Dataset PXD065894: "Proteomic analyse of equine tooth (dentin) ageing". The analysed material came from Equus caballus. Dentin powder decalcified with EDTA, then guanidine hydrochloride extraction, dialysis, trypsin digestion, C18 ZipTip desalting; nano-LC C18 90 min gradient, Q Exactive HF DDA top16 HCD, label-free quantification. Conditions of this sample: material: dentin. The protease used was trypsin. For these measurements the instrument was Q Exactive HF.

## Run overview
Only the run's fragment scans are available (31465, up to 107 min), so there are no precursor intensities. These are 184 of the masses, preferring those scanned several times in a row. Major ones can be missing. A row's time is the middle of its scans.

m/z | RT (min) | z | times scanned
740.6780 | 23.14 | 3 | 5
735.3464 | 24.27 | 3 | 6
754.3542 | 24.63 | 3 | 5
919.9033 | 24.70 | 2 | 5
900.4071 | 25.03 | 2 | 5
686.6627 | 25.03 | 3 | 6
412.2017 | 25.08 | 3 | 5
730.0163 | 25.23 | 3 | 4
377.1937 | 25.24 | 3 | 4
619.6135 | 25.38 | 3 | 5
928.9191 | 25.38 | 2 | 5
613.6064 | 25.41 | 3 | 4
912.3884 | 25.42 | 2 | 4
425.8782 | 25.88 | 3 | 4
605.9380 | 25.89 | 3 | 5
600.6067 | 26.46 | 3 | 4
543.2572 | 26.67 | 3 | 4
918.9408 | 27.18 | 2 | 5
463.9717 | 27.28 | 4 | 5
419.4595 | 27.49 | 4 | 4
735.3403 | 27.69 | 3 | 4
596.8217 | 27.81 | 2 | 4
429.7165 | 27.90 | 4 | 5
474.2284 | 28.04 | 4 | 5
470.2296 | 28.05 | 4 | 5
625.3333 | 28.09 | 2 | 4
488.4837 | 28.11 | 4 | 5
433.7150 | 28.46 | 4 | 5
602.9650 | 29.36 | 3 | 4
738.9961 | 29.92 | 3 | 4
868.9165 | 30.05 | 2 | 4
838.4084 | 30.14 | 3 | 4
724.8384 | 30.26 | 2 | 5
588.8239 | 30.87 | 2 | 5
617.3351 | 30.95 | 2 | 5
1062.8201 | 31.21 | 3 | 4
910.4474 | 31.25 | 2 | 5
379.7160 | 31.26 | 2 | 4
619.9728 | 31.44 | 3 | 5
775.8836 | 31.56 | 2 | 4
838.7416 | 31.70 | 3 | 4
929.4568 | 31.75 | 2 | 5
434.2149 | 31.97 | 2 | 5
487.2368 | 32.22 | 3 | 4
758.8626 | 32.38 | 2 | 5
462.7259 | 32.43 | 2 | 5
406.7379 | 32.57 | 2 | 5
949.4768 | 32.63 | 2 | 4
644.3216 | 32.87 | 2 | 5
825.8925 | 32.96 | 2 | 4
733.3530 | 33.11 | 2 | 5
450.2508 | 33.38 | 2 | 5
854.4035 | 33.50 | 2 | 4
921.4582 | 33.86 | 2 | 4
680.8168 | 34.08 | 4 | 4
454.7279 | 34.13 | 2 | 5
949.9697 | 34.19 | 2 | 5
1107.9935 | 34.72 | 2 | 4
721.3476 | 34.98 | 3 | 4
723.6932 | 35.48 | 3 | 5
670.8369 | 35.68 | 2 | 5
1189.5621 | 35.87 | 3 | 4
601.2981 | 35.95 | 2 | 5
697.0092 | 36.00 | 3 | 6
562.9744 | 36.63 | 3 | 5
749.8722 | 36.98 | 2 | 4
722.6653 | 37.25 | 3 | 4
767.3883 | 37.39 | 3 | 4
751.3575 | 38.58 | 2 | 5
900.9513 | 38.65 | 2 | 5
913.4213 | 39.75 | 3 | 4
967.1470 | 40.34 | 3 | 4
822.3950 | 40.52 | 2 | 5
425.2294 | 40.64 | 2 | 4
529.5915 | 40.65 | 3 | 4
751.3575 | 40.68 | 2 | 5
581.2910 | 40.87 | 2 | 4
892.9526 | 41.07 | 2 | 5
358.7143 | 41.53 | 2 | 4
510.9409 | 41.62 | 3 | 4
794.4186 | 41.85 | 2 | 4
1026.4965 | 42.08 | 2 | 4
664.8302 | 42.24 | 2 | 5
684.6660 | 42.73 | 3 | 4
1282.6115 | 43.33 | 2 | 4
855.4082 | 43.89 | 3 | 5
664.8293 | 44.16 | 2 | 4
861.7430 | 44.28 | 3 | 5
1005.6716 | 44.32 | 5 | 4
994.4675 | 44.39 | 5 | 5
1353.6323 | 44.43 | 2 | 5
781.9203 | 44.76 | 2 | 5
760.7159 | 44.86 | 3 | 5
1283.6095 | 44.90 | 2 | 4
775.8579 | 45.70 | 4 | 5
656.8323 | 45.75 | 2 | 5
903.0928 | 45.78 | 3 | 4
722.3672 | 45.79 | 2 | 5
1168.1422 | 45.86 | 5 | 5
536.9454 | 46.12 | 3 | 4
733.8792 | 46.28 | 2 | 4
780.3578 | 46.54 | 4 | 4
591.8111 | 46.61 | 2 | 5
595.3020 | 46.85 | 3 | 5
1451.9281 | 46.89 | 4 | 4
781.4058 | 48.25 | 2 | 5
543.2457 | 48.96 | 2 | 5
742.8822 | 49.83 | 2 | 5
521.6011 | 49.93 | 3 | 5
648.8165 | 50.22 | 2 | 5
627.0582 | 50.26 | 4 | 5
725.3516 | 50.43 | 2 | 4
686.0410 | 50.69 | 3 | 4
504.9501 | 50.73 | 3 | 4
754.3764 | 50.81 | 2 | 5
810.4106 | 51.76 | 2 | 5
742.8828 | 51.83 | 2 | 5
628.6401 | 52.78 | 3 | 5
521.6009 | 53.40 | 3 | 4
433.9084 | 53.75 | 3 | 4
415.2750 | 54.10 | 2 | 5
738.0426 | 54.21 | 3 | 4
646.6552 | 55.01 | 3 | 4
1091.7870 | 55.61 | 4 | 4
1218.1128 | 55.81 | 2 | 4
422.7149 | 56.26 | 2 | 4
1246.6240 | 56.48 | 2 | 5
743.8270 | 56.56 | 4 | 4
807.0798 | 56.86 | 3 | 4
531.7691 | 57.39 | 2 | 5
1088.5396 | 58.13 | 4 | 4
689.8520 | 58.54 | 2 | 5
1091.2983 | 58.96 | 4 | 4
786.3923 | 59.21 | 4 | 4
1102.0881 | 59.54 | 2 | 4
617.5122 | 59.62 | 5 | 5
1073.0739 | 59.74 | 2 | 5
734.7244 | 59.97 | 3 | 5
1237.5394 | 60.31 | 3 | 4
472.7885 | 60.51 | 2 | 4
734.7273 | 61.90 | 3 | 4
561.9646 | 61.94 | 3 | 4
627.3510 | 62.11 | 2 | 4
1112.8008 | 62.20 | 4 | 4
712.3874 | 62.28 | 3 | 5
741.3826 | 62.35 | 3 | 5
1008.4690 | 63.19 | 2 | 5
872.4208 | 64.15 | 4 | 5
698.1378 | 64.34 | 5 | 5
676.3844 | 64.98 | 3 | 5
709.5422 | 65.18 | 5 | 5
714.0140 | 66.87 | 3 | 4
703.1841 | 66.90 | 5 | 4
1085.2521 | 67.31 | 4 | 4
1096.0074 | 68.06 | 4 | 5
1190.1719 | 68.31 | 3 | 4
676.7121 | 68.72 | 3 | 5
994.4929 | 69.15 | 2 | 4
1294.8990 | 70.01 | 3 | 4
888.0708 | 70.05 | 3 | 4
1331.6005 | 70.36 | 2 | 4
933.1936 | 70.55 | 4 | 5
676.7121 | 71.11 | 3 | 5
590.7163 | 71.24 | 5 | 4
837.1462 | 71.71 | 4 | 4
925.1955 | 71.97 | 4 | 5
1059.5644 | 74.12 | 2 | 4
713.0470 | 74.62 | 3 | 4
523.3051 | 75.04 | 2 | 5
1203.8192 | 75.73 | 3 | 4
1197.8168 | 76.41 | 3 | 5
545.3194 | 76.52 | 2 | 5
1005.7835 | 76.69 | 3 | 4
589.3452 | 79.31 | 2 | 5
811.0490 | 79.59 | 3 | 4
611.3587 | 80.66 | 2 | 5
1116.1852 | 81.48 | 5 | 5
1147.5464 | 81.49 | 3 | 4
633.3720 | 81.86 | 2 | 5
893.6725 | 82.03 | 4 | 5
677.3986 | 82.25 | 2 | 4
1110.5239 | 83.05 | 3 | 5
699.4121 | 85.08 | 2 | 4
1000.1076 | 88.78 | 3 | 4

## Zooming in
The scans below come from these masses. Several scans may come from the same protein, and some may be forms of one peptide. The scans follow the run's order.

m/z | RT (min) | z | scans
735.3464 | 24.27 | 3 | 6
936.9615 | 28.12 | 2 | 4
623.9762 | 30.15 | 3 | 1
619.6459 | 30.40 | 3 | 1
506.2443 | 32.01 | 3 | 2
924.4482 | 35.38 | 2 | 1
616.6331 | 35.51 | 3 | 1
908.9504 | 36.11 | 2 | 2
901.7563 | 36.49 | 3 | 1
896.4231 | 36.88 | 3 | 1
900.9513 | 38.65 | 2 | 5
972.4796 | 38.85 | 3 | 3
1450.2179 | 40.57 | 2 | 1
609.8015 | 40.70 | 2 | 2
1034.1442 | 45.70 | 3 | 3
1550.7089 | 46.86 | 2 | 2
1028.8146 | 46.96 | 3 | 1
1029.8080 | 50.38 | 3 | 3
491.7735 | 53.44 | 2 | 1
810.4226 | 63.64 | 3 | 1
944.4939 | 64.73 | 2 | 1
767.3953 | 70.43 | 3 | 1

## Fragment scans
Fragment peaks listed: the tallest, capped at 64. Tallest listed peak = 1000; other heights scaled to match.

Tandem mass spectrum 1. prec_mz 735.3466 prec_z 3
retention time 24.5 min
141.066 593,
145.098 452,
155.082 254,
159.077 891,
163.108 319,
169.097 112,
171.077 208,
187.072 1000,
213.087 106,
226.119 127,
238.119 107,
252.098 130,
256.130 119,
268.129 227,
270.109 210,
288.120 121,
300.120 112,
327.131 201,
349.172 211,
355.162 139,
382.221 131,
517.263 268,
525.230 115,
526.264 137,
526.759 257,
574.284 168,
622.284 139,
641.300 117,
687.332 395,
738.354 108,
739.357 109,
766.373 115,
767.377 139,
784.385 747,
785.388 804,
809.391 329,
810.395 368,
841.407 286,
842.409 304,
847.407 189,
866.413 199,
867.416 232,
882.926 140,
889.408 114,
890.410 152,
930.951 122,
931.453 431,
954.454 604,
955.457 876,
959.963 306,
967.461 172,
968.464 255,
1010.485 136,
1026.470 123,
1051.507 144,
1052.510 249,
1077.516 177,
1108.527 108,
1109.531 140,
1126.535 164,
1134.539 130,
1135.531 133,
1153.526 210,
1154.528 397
Ions assigned: no assignments
ID: no reliable match

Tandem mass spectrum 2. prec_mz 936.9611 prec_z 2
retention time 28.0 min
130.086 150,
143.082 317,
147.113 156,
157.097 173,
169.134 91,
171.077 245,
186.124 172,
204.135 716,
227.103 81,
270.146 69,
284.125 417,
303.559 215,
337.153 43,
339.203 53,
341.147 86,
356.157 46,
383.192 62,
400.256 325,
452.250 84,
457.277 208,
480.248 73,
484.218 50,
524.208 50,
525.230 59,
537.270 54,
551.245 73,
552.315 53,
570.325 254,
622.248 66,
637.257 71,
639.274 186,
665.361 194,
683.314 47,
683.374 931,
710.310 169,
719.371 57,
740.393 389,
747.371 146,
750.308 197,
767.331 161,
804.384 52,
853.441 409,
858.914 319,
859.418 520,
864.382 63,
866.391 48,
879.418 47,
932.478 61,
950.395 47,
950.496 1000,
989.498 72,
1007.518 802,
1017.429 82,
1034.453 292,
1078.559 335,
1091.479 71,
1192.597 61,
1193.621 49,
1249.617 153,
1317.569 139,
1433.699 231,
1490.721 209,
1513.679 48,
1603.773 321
Ions assigned: y1 +K 147.113, y2 +G 204.135, y4 +PV 400.256, y5 +G 457.277, y6 +P[Oxidation] 570.325, y7 +P[Oxidation] 683.374, y8 +G 740.393, y9 +P[Oxidation] 853.441, y10 +P 950.496, y11 +G 1007.518, y12 +A 1078.559, y13 +N 1192.597, y14 +G 1249.617, y16 +PS 1433.699, y17 +G 1490.721, y18 +P[Oxidation] 1603.773, y19^2+ +P[Oxidation] 858.914, b2 +VG 157.097, b3 +P[Oxidation] 270.146, b4 +P[Oxidation] 383.192, b6 +GP 537.270, y1-17 130.086, y2-18 186.124, int GP[Oxidation]-28 143.082, int GP[Oxidation] 171.077, int P[Oxidation]P[Oxidation] 227.103, int GP[Oxidation]P[Oxidation] 284.125, int GP[Oxidation]P[Oxidation]G 341.147, int PSGN 356.157, int P[Oxidation]P[Oxidation]GPV 480.248, int PSGNAG 484.218, int P[Oxidation]P[Oxidation]GPSG 525.230, int PP[Oxidation]GP[Oxidation]P[Oxidation]G 551.245, y19^2+ M+1 859.418
ID: VGP[Oxidation]P[Oxidation]GPSGNAGPP[Oxidation]GP[Oxidation]P[Oxidation]GPVGK
Reliability: strong
Also possible: nothing close

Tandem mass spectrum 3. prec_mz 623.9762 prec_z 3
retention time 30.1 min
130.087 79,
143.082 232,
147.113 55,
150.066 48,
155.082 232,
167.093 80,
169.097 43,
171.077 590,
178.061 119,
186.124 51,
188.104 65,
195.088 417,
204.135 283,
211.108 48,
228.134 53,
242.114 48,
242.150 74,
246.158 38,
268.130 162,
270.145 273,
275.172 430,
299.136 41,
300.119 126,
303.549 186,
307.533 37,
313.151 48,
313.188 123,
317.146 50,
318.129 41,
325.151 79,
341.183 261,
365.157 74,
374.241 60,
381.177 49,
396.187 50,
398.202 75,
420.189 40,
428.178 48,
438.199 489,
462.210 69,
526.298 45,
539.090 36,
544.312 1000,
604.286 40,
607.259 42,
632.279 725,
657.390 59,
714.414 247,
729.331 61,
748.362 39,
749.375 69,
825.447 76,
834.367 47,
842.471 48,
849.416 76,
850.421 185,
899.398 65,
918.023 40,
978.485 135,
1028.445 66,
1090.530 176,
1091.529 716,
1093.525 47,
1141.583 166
Ions assigned: y1 +K 147.113, y2 +G 204.135, y3 +A 275.172, y4 +V 374.241, y6 +P[Oxidation]G 544.312, y7 +L 657.390, y8 +G 714.414, y9 +Q 842.471, y12 +P[Oxidation]GE 1141.583, b2 +GH 195.088, b4 +P[Oxidation]G 365.157, b5 +P 462.210, b7 +P[Oxidation]G 632.279, b8 +P 729.331, b10 +P[Oxidation]G 899.398, b11 +E 1028.445, b13^2+ +QG 607.259, y1-17 130.087, y2-18 186.124, y9-17 825.447, a2 167.093, a7 604.286, int P[Oxidation]G-28 143.082, int GP 155.082, int P[Oxidation]G 171.077, int PP[Oxidation] 211.108, int GVA 228.134, int P[Oxidation]GP 268.130, int P[Oxidation]GV 270.145, int P[Oxidation]GE 300.119, int GPP[Oxidation]G 325.151, int GLP[Oxidation]G 341.183, int P[Oxidation]GPP[Oxidation] 381.177, int P[Oxidation]GVAG 398.202, int P[Oxidation]GEQ 428.178, int P[Oxidation]GPP[Oxidation]G 438.199
ID: GHP[Oxidation]GPP[Oxidation]GPP[Oxidation]GEQGLP[Oxidation]GVAGK
Reliability: moderate
Also possible: nothing close

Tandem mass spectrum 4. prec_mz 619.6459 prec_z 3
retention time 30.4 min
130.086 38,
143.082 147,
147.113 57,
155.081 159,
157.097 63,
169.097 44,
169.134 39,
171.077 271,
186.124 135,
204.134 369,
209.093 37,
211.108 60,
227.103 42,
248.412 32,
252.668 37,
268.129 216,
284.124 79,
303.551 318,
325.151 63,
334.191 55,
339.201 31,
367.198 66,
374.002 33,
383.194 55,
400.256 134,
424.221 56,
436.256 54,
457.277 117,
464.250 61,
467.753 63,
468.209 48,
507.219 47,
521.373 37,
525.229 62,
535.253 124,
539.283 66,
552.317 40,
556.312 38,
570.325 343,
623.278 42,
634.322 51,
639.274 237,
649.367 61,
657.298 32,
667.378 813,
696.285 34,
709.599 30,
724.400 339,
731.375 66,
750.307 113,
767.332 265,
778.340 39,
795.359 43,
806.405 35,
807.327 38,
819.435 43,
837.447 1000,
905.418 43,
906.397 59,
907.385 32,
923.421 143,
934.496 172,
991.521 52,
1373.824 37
Against scan 2, this peptide measures about 15.99 Da lighter. The peaks in common include scan 2's b2, y1, y2, y4, y5 and y6. Shifted by that mass: that scan's b4 to 367.198, y7 to 667.378, y8 to 724.400, y9 to 837.447, y10 to 934.496.
Ions assigned: y1 +K 147.113, y2 +G 204.134, y4 +PV 400.256, y5 +G 457.277, y6 +P[Oxidation] 570.325, y7 +P 667.378, y7^2+ 334.191, y8 +G 724.400, y9 +P[Oxidation] 837.447, y10 +P 934.496, y10^2+ 467.753, y11 +G 991.521, b2 +VG 157.097, b4 +PP[Oxidation] 367.198, b5 +G 424.221, b9 795.359, b11 +AG 923.421, y1-17 130.086, y2-18 186.124, b9-17 778.340, b11-18 905.418, b11-17 906.397, a4 339.201, int P[Oxidation]G-28 143.082, int GP 155.081, int P[Oxidation]G 171.077, int PP[Oxidation] 211.108, int GPP[Oxidation] 268.129, int P[Oxidation]GP[Oxidation] 284.124, int GPP[Oxidation]G 325.151, int PP[Oxidation]GPV 464.250, int PP[Oxidation]GP[Oxidation]S 468.209, int PP[Oxidation]GP[Oxidation]SG 525.229, int PP[Oxidation]GPP[Oxidation]G 535.253
ID: VGPP[Oxidation]GP[Oxidation]SGNAGPP[Oxidation]GPP[Oxidation]GPVGK
Reliability: moderate
Also possible: VGP[Oxidation]P[Oxidation]GPSGNAGPP[Oxidation]GPP[Oxidation]GPVGK - very weak

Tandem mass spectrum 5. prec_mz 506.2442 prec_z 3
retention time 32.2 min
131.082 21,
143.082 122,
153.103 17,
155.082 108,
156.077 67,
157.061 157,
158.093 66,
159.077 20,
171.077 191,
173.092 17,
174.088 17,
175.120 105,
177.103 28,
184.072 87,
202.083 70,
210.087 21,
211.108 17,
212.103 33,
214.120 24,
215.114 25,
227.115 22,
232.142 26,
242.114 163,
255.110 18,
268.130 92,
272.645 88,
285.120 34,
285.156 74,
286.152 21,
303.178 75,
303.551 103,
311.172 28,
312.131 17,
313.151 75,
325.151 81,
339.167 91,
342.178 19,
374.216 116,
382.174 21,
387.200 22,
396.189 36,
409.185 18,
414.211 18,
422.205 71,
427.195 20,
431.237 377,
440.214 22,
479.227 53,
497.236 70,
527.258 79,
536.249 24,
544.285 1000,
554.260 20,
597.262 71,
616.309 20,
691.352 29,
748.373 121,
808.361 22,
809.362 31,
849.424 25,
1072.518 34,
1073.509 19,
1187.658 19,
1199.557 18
Ions assigned: no assignments
ID: unknown

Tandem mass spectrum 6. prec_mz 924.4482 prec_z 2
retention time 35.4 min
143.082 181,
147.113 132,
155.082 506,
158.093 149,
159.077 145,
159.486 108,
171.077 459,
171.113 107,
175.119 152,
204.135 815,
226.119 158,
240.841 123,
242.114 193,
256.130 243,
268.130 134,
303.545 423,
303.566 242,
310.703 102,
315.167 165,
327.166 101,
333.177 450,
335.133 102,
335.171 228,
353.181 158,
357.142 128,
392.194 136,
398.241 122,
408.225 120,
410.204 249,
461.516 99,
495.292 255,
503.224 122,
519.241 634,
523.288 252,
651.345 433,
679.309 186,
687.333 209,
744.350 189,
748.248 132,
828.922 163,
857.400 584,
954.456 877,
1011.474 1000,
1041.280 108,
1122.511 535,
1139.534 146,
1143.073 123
Ions assigned: y1 +K 147.113, y2 +G 204.135, y3 +E 333.177, y5 +GE 519.241, y7 +PA 687.333, y8 +G 744.350, y9 +P[Oxidation] 857.400, y10 +P 954.456, y11 +G 1011.474, y12 +Q 1139.534, y3-18 315.167, y12-17 1122.511, a2 159.077, a3 256.130, int P[Oxidation]G-28 143.082, int PG 155.082, int P[Oxidation]G 171.077, int GI 171.113, int GPA 226.119, int GPP[Oxidation] 268.130, int PGPT 353.181, int PGPTG 410.204, int PGPTGI 523.288
ID: GEPGPTGIQGPP[Oxidation]GPAGEEGK
Reliability: moderate
Also possible: nothing close

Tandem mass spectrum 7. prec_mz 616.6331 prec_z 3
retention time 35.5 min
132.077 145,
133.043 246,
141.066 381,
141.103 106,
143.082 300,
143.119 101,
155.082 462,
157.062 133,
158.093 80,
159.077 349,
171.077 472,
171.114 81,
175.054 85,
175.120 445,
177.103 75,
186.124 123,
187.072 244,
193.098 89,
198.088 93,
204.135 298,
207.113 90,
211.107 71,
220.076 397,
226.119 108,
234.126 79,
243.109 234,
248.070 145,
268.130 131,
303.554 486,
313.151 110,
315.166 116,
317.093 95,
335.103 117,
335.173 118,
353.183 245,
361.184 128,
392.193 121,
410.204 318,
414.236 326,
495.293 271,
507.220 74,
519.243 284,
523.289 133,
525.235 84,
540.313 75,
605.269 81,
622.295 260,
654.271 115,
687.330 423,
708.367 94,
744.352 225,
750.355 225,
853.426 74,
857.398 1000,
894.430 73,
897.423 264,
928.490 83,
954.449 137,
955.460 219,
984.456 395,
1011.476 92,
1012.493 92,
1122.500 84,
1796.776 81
Ions assigned: y2 +GK 204.135, y5 +GEE 519.243, y7 +PA 687.330, y8 +G 744.352, y9 +P[Oxidation] 857.398, y10 +P 954.449, y11 +G 1011.476, b2 +GE 187.072, b10 894.430, y2-18 186.124, y3-18 315.166, y12-17 1122.500, a2 159.077, int GPA 226.119, int GPP[Oxidation] 268.130, int GPTG 313.151, int PGPT 353.183, int PGPTG 410.204, int PGPTGI 523.289
ID: GEPGPTGIQGPP[Oxidation]GPAGEEGK
Reliability: weak
Also possible: nothing close

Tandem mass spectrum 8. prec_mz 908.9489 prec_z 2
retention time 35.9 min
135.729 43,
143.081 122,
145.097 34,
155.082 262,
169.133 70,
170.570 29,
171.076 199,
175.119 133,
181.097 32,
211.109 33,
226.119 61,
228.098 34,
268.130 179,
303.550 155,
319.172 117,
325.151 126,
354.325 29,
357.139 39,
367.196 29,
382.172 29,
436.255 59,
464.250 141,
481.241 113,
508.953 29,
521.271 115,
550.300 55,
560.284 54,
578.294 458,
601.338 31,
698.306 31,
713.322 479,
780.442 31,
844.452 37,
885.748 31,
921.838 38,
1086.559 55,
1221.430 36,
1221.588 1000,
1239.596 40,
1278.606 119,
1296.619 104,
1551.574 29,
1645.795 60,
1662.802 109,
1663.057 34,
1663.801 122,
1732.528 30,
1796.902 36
Ions assigned: y1 +R 175.119, y3 +SG 319.172, y13 1239.596, y14 +G 1296.619, y18 1662.802, b2 +GP 155.082, b3 +P[Oxidation] 268.130, b4 +G 325.151, b6 +PV 521.271, b7 +G 578.294, b13 1086.559, y7-18 713.322, y13-18 1221.588, y14-18 1278.606, y18-17 1645.795, b7-18 560.284, a7 550.300, int P[Oxidation]G-28 143.081, int P[Oxidation]G 171.076, int PP[Oxidation] 211.109, int P[Oxidation]GPV 367.196, int PP[Oxidation]GPV 464.250, y18 M+1 1663.801
ID: GPP[Oxidation]GPVGPP[Oxidation]GLAGP[Oxidation]P[Oxidation]GESGR
Reliability: very weak
Also possible: GPP[Oxidation]GPVGP[Oxidation]P[Oxidation]GLAGPP[Oxidation]GESGR - very weak

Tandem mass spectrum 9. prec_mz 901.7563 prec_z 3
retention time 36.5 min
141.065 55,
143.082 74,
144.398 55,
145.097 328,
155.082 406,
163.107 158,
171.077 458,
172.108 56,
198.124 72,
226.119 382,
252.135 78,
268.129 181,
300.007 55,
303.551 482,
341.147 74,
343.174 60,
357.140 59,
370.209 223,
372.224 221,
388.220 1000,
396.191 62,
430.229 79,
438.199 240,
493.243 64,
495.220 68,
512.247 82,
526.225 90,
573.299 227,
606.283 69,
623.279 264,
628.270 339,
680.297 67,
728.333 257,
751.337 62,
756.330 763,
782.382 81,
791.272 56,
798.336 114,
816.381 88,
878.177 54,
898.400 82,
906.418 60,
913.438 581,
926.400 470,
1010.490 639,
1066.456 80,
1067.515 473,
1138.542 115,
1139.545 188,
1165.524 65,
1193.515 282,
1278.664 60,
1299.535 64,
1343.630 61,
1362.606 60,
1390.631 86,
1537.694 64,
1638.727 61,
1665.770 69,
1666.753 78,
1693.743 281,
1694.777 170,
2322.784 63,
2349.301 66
Ions assigned: y4 388.220, y6 +GQ 573.299, y9 +GAD 816.381, y10 +P 913.438, y11 +P 1010.490, y12 +G 1067.515, y13 +A 1138.542, b8 756.330, b10 +P[Oxidation]G 926.400, b13 +PP[Oxidation]G 1193.515, b19 1693.743, y4-18 370.209, a8 728.333, a10 898.400, a13 1165.524, a19 1665.770, int P[Oxidation]G-28 143.082, int GP 155.082, int P[Oxidation]G 171.077, int GPA 226.119, int GPP 252.135, int P[Oxidation]GP 268.129, int PGAD 341.147, int RGE 343.174, int AP[Oxidation]GD 357.140, int P[Oxidation]GPAG 396.191, int P[Oxidation]GPP[Oxidation]G 438.199, int PP[Oxidation]GPAG 493.243, int PPGADG 495.220, int PGADGQ 526.225, int P[Oxidation]GDRGE 628.270
ID: GAP[Oxidation]GDRGEP[Oxidation]GPP[Oxidation]GPAGFAGPPGADGQP[Oxidation]GAK
Reliability: very weak
Also possible: nothing close

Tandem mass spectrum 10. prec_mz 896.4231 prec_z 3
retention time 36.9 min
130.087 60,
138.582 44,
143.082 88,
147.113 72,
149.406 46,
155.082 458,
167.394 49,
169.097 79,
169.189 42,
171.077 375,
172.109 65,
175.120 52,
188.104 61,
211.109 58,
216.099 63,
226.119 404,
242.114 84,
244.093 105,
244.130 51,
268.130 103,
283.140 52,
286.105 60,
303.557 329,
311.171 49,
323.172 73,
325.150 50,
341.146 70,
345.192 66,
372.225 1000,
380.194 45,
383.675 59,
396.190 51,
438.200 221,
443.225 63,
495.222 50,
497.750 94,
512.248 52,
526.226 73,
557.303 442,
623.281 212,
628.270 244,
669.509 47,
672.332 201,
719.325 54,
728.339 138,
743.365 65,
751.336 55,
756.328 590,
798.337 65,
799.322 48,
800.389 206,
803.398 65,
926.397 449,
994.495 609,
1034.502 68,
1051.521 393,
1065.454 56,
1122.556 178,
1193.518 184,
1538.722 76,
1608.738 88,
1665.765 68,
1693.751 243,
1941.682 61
Ions assigned: y1 +K 147.113, y4 +PGA 372.225, y6 +GQ 557.303, y7 +D 672.332, y8 +A 743.365, y9 +G 800.389, y11 +PP 994.495, y11^2+ 497.750, y12 +G 1051.521, y13 +A 1122.556, b3 +GAP[Oxidation] 242.114, b8 756.328, b10 +P[Oxidation]G 926.397, b13 +PP[Oxidation]G 1193.518, b19 1693.751, y1-17 130.087, a19 1665.765, int P[Oxidation]G-28 143.082, int GP 155.082, int PA 169.097, int P[Oxidation]G 171.077, int PP[Oxidation] 211.109, int QP 226.119, int GAD 244.093, int P[Oxidation]GP 268.130, int GQP 283.140, int P[Oxidation]GD 286.105, int AGPP 323.172, int GPP[Oxidation]G 325.150, int PGAD 341.146, int P[Oxidation]GPAG 396.190, int P[Oxidation]GPP[Oxidation]G 438.200, int PPGADG 495.222, int PGADGQ 526.226, int P[Oxidation]GDRGE 628.270
ID: GAP[Oxidation]GDRGEP[Oxidation]GPP[Oxidation]GPAGFAGPPGADGQPGAK
Reliability: very weak
Also possible: nothing close

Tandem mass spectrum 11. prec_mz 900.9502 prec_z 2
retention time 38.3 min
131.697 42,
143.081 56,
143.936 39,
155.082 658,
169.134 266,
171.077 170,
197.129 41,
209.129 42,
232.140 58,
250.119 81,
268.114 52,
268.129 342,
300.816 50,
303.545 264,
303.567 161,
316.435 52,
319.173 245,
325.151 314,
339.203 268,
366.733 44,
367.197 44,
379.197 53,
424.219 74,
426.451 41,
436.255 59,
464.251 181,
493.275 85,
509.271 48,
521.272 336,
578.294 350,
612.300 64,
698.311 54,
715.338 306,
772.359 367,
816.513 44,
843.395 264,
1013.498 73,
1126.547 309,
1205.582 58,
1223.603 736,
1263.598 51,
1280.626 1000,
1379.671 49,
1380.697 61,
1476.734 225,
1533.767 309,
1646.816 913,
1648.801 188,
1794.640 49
Ions assigned: y2 +GR 232.140, y3 +S 319.173, y7 715.338, y8 +G 772.359, y9 +A 843.395, y11 +GL 1013.498, y12 +P[Oxidation] 1126.547, y13 +P 1223.603, y13^2+ 612.300, y14 +G 1280.626, y16 +PV 1476.734, y17 +G 1533.767, y18 +P[Oxidation] 1646.816, b2 +GP 155.082, b3 +P[Oxidation] 268.129, b4 +G 325.151, b6 +PV 521.272, b7 +G 578.294, y7-17 698.311, y13-18 1205.582, y14-17 1263.598, b3-18 250.119, a6 493.275, int P[Oxidation]G-28 143.081, int PV-28 169.134, int P[Oxidation]G 171.077, int PV 197.129, int LAGP 339.203, int P[Oxidation]GPV 367.197, int P[Oxidation]GPVG 424.219, int PP[Oxidation]GPV 464.251, int PP[Oxidation]GLAG 509.271
ID: GPP[Oxidation]GPVGPP[Oxidation]GLAGPP[Oxidation]GESGR
Reliability: moderate
Also possible: nothing close

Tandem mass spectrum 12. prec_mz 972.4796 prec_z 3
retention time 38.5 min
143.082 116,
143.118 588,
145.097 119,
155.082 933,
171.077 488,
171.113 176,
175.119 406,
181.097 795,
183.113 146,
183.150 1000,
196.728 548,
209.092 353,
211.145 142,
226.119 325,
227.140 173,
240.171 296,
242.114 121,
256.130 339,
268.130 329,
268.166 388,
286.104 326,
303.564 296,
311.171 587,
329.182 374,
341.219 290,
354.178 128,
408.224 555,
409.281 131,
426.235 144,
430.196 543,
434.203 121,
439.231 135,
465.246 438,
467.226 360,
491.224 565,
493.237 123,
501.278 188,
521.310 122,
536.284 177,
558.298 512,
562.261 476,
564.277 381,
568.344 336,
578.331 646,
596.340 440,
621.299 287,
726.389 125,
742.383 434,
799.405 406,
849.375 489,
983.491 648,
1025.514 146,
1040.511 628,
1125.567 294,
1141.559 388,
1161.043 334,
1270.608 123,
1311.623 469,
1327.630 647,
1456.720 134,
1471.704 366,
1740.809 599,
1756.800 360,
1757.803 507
Ions assigned: y1 +R 175.119, y5 501.278, y6 +G 558.298, y8 +P[Oxidation]A 742.383, y9 +G 799.405, y11 +PS 983.491, y12 +G 1040.511, y13 +T 1141.559, y14 +E 1270.608, y15 +G 1327.630, y19 1740.809, b2 +GL 171.113, b4 +TG 329.182, b5 +P 426.235, b7 +IG 596.340, b4-18 311.171, b5-18 408.224, b6-18 521.310, b7-18 578.331, a2 143.118, a7 568.344, int GPA 226.119, int GAP[Oxidation] 242.114, int TGP 256.130, int P[Oxidation]GP 268.130, int GPI 268.166, int P[Oxidation]GD 286.104, int DKGE 430.196, int P[Oxidation]GPAGA 467.226
ID: GLTGPIGP[Oxidation]P[Oxidation]GPAGAP[Oxidation]GDKGETGPSGP[Oxidation]AGPTGAR
Reliability: very weak
Also possible: GLTGPIGPP[Oxidation]GP[Oxidation]AGAP[Oxidation]GDKGETGPSGP[Oxidation]AGPTGAR - very weak

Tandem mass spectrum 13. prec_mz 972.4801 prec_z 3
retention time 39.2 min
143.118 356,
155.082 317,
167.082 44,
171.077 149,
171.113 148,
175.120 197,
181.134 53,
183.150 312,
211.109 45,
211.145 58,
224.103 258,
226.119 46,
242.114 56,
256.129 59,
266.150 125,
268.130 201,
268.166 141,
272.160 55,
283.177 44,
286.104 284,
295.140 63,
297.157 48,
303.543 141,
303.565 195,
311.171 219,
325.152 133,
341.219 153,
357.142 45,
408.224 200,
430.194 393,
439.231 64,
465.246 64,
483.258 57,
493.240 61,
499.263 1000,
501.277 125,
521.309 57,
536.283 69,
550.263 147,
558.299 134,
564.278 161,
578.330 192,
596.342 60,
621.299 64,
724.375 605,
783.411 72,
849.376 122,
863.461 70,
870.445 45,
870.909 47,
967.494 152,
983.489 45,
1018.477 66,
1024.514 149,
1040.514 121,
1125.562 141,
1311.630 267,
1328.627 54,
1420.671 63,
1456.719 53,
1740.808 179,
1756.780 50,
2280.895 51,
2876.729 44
Ions assigned: no assignments
ID: no reliable match

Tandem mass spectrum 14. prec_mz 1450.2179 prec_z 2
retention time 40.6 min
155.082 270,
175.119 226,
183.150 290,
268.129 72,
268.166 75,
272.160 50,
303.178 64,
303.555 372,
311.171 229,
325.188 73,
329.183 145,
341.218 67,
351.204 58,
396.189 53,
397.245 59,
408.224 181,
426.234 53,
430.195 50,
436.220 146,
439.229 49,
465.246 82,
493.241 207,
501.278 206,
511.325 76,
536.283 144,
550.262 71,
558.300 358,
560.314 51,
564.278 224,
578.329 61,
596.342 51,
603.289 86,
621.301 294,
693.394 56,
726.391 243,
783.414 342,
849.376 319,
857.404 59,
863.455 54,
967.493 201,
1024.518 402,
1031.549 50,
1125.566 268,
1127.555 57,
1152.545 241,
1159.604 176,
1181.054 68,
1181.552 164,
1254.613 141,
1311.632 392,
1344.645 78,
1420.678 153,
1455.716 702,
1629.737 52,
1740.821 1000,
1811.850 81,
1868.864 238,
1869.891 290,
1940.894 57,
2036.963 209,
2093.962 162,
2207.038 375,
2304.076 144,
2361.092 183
Ions assigned: no assignments
ID: no reliable match

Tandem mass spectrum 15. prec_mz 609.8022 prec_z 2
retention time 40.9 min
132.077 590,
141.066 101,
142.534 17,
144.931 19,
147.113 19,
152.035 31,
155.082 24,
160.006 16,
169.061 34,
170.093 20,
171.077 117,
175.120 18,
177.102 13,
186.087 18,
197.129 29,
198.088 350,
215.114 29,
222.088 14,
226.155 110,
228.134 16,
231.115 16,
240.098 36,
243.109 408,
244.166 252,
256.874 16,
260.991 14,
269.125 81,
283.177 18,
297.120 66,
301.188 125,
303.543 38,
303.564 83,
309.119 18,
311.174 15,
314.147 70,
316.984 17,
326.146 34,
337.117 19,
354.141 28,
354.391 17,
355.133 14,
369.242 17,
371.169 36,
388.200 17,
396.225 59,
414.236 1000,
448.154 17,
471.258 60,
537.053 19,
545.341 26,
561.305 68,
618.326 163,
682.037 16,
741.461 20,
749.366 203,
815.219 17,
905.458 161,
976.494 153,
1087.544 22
Ions assigned: y1 +K 147.113, y2 +P 244.166, y3 +G 301.188, y4 +P[Oxidation] 414.236, y5 +F 561.305, y6 +G 618.326, y7 +M 749.366, y9 +GV 905.458, y10 +A 976.494, b2 +[Carbamidomethyl]-GQ 243.109, b3 +A 314.147, b4 +G 371.169, y2-18 226.155, y3-18 283.177, y4-18 396.225, b3-17 297.120, b4-17 354.141, a2 215.114, int GP 155.082, int P[Oxidation]G 171.077, int AGV 228.134, int VM 231.115
ID: [Carbamidomethyl]-GQAGVMGFP[Oxidation]GPK
Reliability: moderate
Also possible: nothing close

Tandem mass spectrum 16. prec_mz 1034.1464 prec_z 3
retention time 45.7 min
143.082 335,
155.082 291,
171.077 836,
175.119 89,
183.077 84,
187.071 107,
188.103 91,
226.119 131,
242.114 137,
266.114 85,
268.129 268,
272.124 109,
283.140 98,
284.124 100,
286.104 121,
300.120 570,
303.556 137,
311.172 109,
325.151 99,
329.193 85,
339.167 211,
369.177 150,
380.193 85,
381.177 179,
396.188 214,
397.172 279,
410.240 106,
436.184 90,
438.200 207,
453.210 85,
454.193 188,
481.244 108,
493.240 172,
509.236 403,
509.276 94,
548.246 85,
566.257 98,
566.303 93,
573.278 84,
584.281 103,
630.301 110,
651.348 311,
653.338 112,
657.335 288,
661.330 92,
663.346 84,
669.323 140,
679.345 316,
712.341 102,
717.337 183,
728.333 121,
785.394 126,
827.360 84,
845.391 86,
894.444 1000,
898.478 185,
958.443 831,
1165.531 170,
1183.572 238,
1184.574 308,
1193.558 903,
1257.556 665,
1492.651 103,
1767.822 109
Ions assigned: y1 +R 175.119, y3 +GP 329.193, y5 +PM[Oxidation] 573.278, y6 +G 630.301, y7 +S 717.337, y9 +GA 845.391, y10 +P[Oxidation] 958.443, y13 +P[Oxidation]GE 1257.556, y17^2+ 827.360, b8 679.345, y6-64 566.303, y7-64 653.338, y10-64 894.444, y13-64 1193.558, b8-18 661.330, a8 651.348
ID: GLP[Oxidation]GPP[Oxidation]GAPGPQGFQGPP[Oxidation]GEP[Oxidation]GEP[Oxidation]GASGPM[Oxidation]GPR
Reliability: very weak
Also possible: nothing close

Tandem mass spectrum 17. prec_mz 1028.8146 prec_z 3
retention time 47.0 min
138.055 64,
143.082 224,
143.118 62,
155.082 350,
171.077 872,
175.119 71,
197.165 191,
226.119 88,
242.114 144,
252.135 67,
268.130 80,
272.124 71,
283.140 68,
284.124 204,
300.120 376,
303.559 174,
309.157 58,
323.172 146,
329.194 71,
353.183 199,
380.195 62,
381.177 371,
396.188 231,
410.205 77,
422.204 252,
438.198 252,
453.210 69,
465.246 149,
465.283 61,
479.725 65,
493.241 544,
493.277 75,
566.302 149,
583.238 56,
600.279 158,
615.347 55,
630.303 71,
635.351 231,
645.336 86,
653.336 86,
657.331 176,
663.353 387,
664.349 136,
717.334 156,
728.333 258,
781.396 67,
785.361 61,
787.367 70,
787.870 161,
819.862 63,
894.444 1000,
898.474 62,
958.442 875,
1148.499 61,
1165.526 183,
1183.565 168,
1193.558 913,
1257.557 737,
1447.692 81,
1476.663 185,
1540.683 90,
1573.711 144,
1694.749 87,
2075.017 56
Ions assigned: y1 +R 175.119, y3 +GP 329.194, y6 +GPM[Oxidation] 630.303, y7 +S 717.334, y10 +P[Oxidation]GA 958.442, y10^2+ 479.725, y13 +P[Oxidation]GE 1257.557, y16 +PGE 1540.683, y18 +GP 1694.749, b8 663.353, b16 1447.692, y6-64 566.302, y7-64 653.336, y9-64 781.396, y10-64 894.444, y13-64 1193.558, b4-18 323.172, b8-18 645.336, a2 143.118, a8 635.351, int PGA 226.119, int GAP[Oxidation] 242.114, int GPP 252.135, int P[Oxidation]GP 268.130, int GPQ 283.140, int PGE 284.124, int GEP[Oxidation] 300.120, int GPPG 309.157, int QGPP 380.195, int PPGE 381.177, int P[Oxidation]GPQ 396.188, int P[Oxidation]GPPG 422.204, int P[Oxidation]GPQG 453.210, int P[Oxidation]GPPGA 493.241, int PGEP[Oxidation]GE 583.238, int P[Oxidation]GPQGF 600.279
ID: GLP[Oxidation]GPPGAP[Oxidation]GPQGFQGPPGEP[Oxidation]GEP[Oxidation]GASGPM[Oxidation]GPR
Reliability: very weak
Also possible: GLP[Oxidation]GPPGAP[Oxidation]GPQGFQGPPGEP[Oxidation]GEP[Oxidation]GASGP[Oxidation]MGPR - very weak

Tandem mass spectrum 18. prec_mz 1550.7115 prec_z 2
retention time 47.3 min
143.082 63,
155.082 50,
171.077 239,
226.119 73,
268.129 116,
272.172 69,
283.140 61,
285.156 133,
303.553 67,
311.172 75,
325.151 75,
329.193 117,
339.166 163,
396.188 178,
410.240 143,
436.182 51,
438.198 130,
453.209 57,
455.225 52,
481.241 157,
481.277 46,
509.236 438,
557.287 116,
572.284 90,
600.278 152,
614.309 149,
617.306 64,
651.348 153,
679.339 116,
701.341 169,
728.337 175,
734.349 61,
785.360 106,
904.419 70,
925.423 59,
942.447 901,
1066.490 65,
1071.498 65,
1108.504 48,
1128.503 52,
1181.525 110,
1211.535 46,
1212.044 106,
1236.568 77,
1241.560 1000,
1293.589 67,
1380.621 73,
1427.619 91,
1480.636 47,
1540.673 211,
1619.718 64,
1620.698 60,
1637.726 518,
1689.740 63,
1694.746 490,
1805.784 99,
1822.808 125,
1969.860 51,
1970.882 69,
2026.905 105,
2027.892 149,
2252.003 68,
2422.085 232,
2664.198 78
Ions assigned: y2 +PR 272.172, y3 +G 329.193, y5 +PM 557.287, y6 +G 614.309, y7 +S 701.341, y10 +P[Oxidation]GA 942.447, y11 +E 1071.498, y12 +G 1128.503, y13 +P[Oxidation] 1241.560, y15 +GE 1427.619, y16 +P[Oxidation] 1540.673, y17 +P 1637.726, y18 +G 1694.746, y19 +Q 1822.808, y20 +F 1969.860, y21 +G 2026.905, y23 +PQ 2252.003, y25 +P[Oxidation]G 2422.085, y25^2+ 1211.535, y29^2+ 1380.621, b8 679.339, y10-17 925.423, y17-18 1619.718, y17-17 1620.698, y19-17 1805.784, a8 651.348, int P[Oxidation]G-28 143.082, int GP 155.082, int P[Oxidation]G 171.077, int PQ 226.119, int P[Oxidation]GP 268.129, int GPQ 283.140, int GPP[Oxidation]G 325.151, int PP[Oxidation]GA 339.166, int P[Oxidation]GPQ 396.188, int P[Oxidation]GPP[Oxidation]G 438.198, int P[Oxidation]GPQG 453.209, int P[Oxidation]GPP[Oxidation]GA 509.236, int P[Oxidation]GPQGF 600.278, y25^2+ M+1 1212.044, y21 M+1 2027.892
ID: GLP[Oxidation]GPP[Oxidation]GAP[Oxidation]GPQGFQGPP[Oxidation]GEP[Oxidation]GEP[Oxidation]GASGPMGPR
Reliability: moderate
Also possible: GLP[Oxidation]GP[Oxidation]PGAP[Oxidation]GPQGFQGPP[Oxidation]GEP[Oxidation]GEP[Oxidation]GASGPMGPR - very weak

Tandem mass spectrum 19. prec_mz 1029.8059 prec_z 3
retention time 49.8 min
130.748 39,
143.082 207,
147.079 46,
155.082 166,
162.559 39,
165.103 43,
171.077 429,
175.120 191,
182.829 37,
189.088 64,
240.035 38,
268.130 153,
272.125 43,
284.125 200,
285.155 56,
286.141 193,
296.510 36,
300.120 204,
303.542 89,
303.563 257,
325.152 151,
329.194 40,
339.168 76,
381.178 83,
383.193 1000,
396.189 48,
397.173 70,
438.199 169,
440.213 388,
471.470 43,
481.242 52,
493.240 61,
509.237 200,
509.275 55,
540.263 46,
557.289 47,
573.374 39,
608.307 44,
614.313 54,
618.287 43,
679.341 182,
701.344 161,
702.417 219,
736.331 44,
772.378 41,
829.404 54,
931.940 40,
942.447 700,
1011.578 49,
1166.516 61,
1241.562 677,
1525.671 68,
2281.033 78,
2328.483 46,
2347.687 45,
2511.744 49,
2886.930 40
Ions assigned: y1 +R 175.120, y3 +GP 329.194, y3^2+ 165.103, y5 +PM 557.289, y6 +G 614.313, y7 +S 701.344, b2 +GP 155.082, b3 +P[Oxidation] 268.130, b4 +G 325.152, b6 +PA 493.240, y5-17 540.263
ID: GPP[Oxidation]GPAGAP[Oxidation]GP[Oxidation]QGFQGNP[Oxidation]GEP[Oxidation]GEPGVSGPMGPR
Reliability: very weak
Also possible: GPP[Oxidation]GPAGAP[Oxidation]GP[Oxidation]QGFQGNP[Oxidation]GEPGEP[Oxidation]GVSGPMGPR - very weak; GPP[Oxidation]GP[Oxidation]AGAP[Oxidation]GP[Oxidation]QGFQGNP[Oxidation]GEPGEPGVSGPMGPR - very weak

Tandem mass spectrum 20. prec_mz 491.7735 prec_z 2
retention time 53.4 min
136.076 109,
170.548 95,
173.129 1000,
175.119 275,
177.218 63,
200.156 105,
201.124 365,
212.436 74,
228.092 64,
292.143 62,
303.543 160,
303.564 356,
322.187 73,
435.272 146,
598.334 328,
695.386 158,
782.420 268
Ions assigned: y1 +R 175.119, y2 +F 322.187, y3 +L 435.272, y4 +Y 598.334, y5 +P 695.386, y6 +S 782.420, b2 +SL 201.124, a2 173.129, imm(Y) 136.076
ID: SLSPYLFR
Reliability: very strong
Also possible: nothing close

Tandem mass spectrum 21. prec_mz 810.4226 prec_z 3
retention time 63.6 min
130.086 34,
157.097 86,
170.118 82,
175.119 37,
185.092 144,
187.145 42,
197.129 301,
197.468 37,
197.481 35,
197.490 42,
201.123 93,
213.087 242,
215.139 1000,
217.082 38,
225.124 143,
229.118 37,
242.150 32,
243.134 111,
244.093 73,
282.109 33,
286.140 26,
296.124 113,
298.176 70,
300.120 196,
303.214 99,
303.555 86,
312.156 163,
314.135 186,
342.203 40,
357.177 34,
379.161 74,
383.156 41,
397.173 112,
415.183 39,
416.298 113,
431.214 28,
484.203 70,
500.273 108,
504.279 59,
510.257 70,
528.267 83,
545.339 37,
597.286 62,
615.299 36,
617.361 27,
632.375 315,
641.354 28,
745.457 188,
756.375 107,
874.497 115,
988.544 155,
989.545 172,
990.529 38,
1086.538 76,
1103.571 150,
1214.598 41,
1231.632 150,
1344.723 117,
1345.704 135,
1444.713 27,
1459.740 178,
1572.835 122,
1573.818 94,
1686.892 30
Ions assigned: y2 +RK 303.214, y3 +L 416.298, y4 +E 545.339, y5 +S 632.375, y6 +I 745.457, y7 +E 874.497, y8 +N 988.544, y9 +N[Deamidated] 1103.571, y10 +Q 1231.632, y11 +L 1344.723, y12 +D 1459.740, y13 +L 1572.835, b2 +EI 243.134, y1-17 130.086, y9-17 1086.538, y10-17 1214.598, b2-18 225.124, b3-18 312.156, a2 215.139, int SP-28 157.097, int SP 185.092, int IS 201.123, int PD 213.087, int DT 217.082, int LD 229.118, int LQ 242.150, int QN[Deamidated] 244.093, int SPD-18 282.109, int PDT-18 296.124, int ISP 298.176, int SPD 300.120, int PDT 314.135, int LLD 342.203, int DLQ 357.177, int PDTT 415.183, int DTTL 431.214, int PDTTL 528.267, int PDTTLL 641.354, y8 M+1 989.545
ID: EISPDTTLLDLQN[Deamidated]NEISELRK
Reliability: strong
Also possible: nothing close

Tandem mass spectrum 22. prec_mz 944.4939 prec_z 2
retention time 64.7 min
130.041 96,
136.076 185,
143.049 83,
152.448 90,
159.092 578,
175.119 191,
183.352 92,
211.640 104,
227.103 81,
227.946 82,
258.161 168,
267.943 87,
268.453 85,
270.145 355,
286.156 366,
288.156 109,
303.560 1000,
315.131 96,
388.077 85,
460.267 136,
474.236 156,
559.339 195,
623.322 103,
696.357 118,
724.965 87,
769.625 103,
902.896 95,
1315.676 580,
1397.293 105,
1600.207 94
Ions assigned: y1 +R 175.119, y3 +WV 460.267, y4 +V 559.339, y11 1315.676, b3 +STV 288.156, b4 +W 474.236, b3-18 270.145, int VW-28 258.161, int VW 286.156, imm(W) 159.092
ID: STVWVSAQQVQDVWVR
Reliability: strong
Also possible: nothing close

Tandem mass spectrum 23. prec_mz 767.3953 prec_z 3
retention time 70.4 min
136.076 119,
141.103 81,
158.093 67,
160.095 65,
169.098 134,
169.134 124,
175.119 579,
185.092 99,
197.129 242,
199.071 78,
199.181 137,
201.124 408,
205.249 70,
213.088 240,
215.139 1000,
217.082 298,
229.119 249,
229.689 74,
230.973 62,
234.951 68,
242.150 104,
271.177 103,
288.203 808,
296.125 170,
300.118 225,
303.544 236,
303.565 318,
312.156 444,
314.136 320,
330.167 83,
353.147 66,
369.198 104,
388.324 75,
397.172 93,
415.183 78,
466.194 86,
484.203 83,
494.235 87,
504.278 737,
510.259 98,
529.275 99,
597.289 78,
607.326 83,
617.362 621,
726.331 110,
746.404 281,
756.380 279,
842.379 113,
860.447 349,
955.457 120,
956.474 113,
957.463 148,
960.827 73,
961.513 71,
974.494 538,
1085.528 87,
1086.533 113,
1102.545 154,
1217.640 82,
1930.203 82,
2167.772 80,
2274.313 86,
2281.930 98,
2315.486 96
Ions assigned: y1 +R 175.119, y2 +L 288.203, y4 +SE 504.278, y5 +I 617.362, y6 +E 746.404, y7 +N 860.447, y8 +N 974.494, y9 +Q 1102.545, b3 +EIS 330.167, b10 1085.528, y1-17 158.093, y2-17 271.177, y8-18 956.474, y8-17 957.463, b3-18 312.156, b7-18 726.331, a2 215.139, int SP 185.092, int DT-18 199.071, int IS 201.124, int PD 213.088, int DT 217.082, int LD 229.119, int LQ 242.150, int PDT-18 296.125, int SPD 300.118, int PDT 314.136, int PDTT 415.183, b10 M+1 1086.533
ID: EISPDTTLLDLQNNEISELR
Reliability: strong
Also possible: ESIPDTTLLDLQNNEISELR - very weak

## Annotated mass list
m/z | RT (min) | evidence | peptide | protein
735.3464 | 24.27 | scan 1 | unlabelled | -
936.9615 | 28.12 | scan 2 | VGP[Oxidation]P[Oxidation]GPSGNAGPP[Oxidation]GP[Oxidation]P[Oxidation]GPVGK | COL1A1
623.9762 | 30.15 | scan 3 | GHP[Oxidation]GPP[Oxidation]GPP[Oxidation]GEQGLP[Oxidation]GVAGK (uncertain) | COL5A1, if the peptide is right
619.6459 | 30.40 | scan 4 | VGPP[Oxidation]GP[Oxidation]SGNAGPP[Oxidation]GPP[Oxidation]GPVGK (uncertain) | COL1A1, if the peptide is right
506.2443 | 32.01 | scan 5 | unlabelled | -
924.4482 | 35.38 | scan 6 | GEPGPTGIQGPP[Oxidation]GPAGEEGK (uncertain) | COL1A1, if the peptide is right
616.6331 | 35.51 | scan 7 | GEPGPTGIQGPP[Oxidation]GPAGEEGK (only a guess) | COL1A1, if the peptide is right
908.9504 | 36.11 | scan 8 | GPP[Oxidation]GPVGPP[Oxidation]GLAGP[Oxidation]P[Oxidation]GESGR (only a guess) | COL1A1, if the peptide is right
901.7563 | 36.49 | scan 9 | GAP[Oxidation]GDRGEP[Oxidation]GPP[Oxidation]GPAGFAGPPGADGQP[Oxidation]GAK (only a guess) | COL1A1, if the peptide is right
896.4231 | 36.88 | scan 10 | GAP[Oxidation]GDRGEP[Oxidation]GPP[Oxidation]GPAGFAGPPGADGQPGAK (only a guess) | COL1A1, if the peptide is right
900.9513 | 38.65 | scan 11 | GPP[Oxidation]GPVGPP[Oxidation]GLAGPP[Oxidation]GESGR (uncertain) | COL1A1, if the peptide is right
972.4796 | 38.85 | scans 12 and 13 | GLTGPIGP[Oxidation]P[Oxidation]GPAGAP[Oxidation]GDKGETGPSGP[Oxidation]AGPTGAR (only a guess) | COL1A1, if the peptide is right
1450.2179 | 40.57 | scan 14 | unlabelled | -
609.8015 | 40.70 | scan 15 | [Carbamidomethyl]-GQAGVMGFP[Oxidation]GPK (uncertain) | COL1A1, if the peptide is right
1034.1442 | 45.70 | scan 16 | GLP[Oxidation]GPP[Oxidation]GAPGPQGFQGPP[Oxidation]GEP[Oxidation]GEP[Oxidation]GASGPM[Oxidation]GPR (only a guess) | COL1A1, if the peptide is right
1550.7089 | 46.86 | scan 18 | GLP[Oxidation]GPP[Oxidation]GAP[Oxidation]GPQGFQGPP[Oxidation]GEP[Oxidation]GEP[Oxidation]GASGPMGPR (uncertain) | COL1A1, if the peptide is right
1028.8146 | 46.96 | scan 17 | GLP[Oxidation]GPPGAP[Oxidation]GPQGFQGPPGEP[Oxidation]GEP[Oxidation]GASGPM[Oxidation]GPR (only a guess) | COL1A1, if the peptide is right
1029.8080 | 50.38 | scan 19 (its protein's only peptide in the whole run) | GPP[Oxidation]GPAGAP[Oxidation]GP[Oxidation]QGFQGNP[Oxidation]GEP[Oxidation]GEPGVSGPMGPR (only a guess) | COL2A1, if the peptide is right (rests on one peptide)
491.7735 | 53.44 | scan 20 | SLSPYLFR | SPP2
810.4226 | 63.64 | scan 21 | EISPDTTLLDLQN[Deamidated]NEISELRK | BGN
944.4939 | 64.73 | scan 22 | STVWVSAQQVQDVWVR | SPP2
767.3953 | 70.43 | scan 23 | EISPDTTLLDLQNNEISELR | BGN

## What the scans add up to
- Scans 20 and 22: 2 peptides of Secreted phosphoprotein 24 (SPP2, F7DIX7). These scans cover residues 53-60 and 116-131 of its 207 residues.
- Scans 21 and 23: 2 peptides of Biglycan (BGN, O46403). These scans cover residues 91-111 of its 372 residues.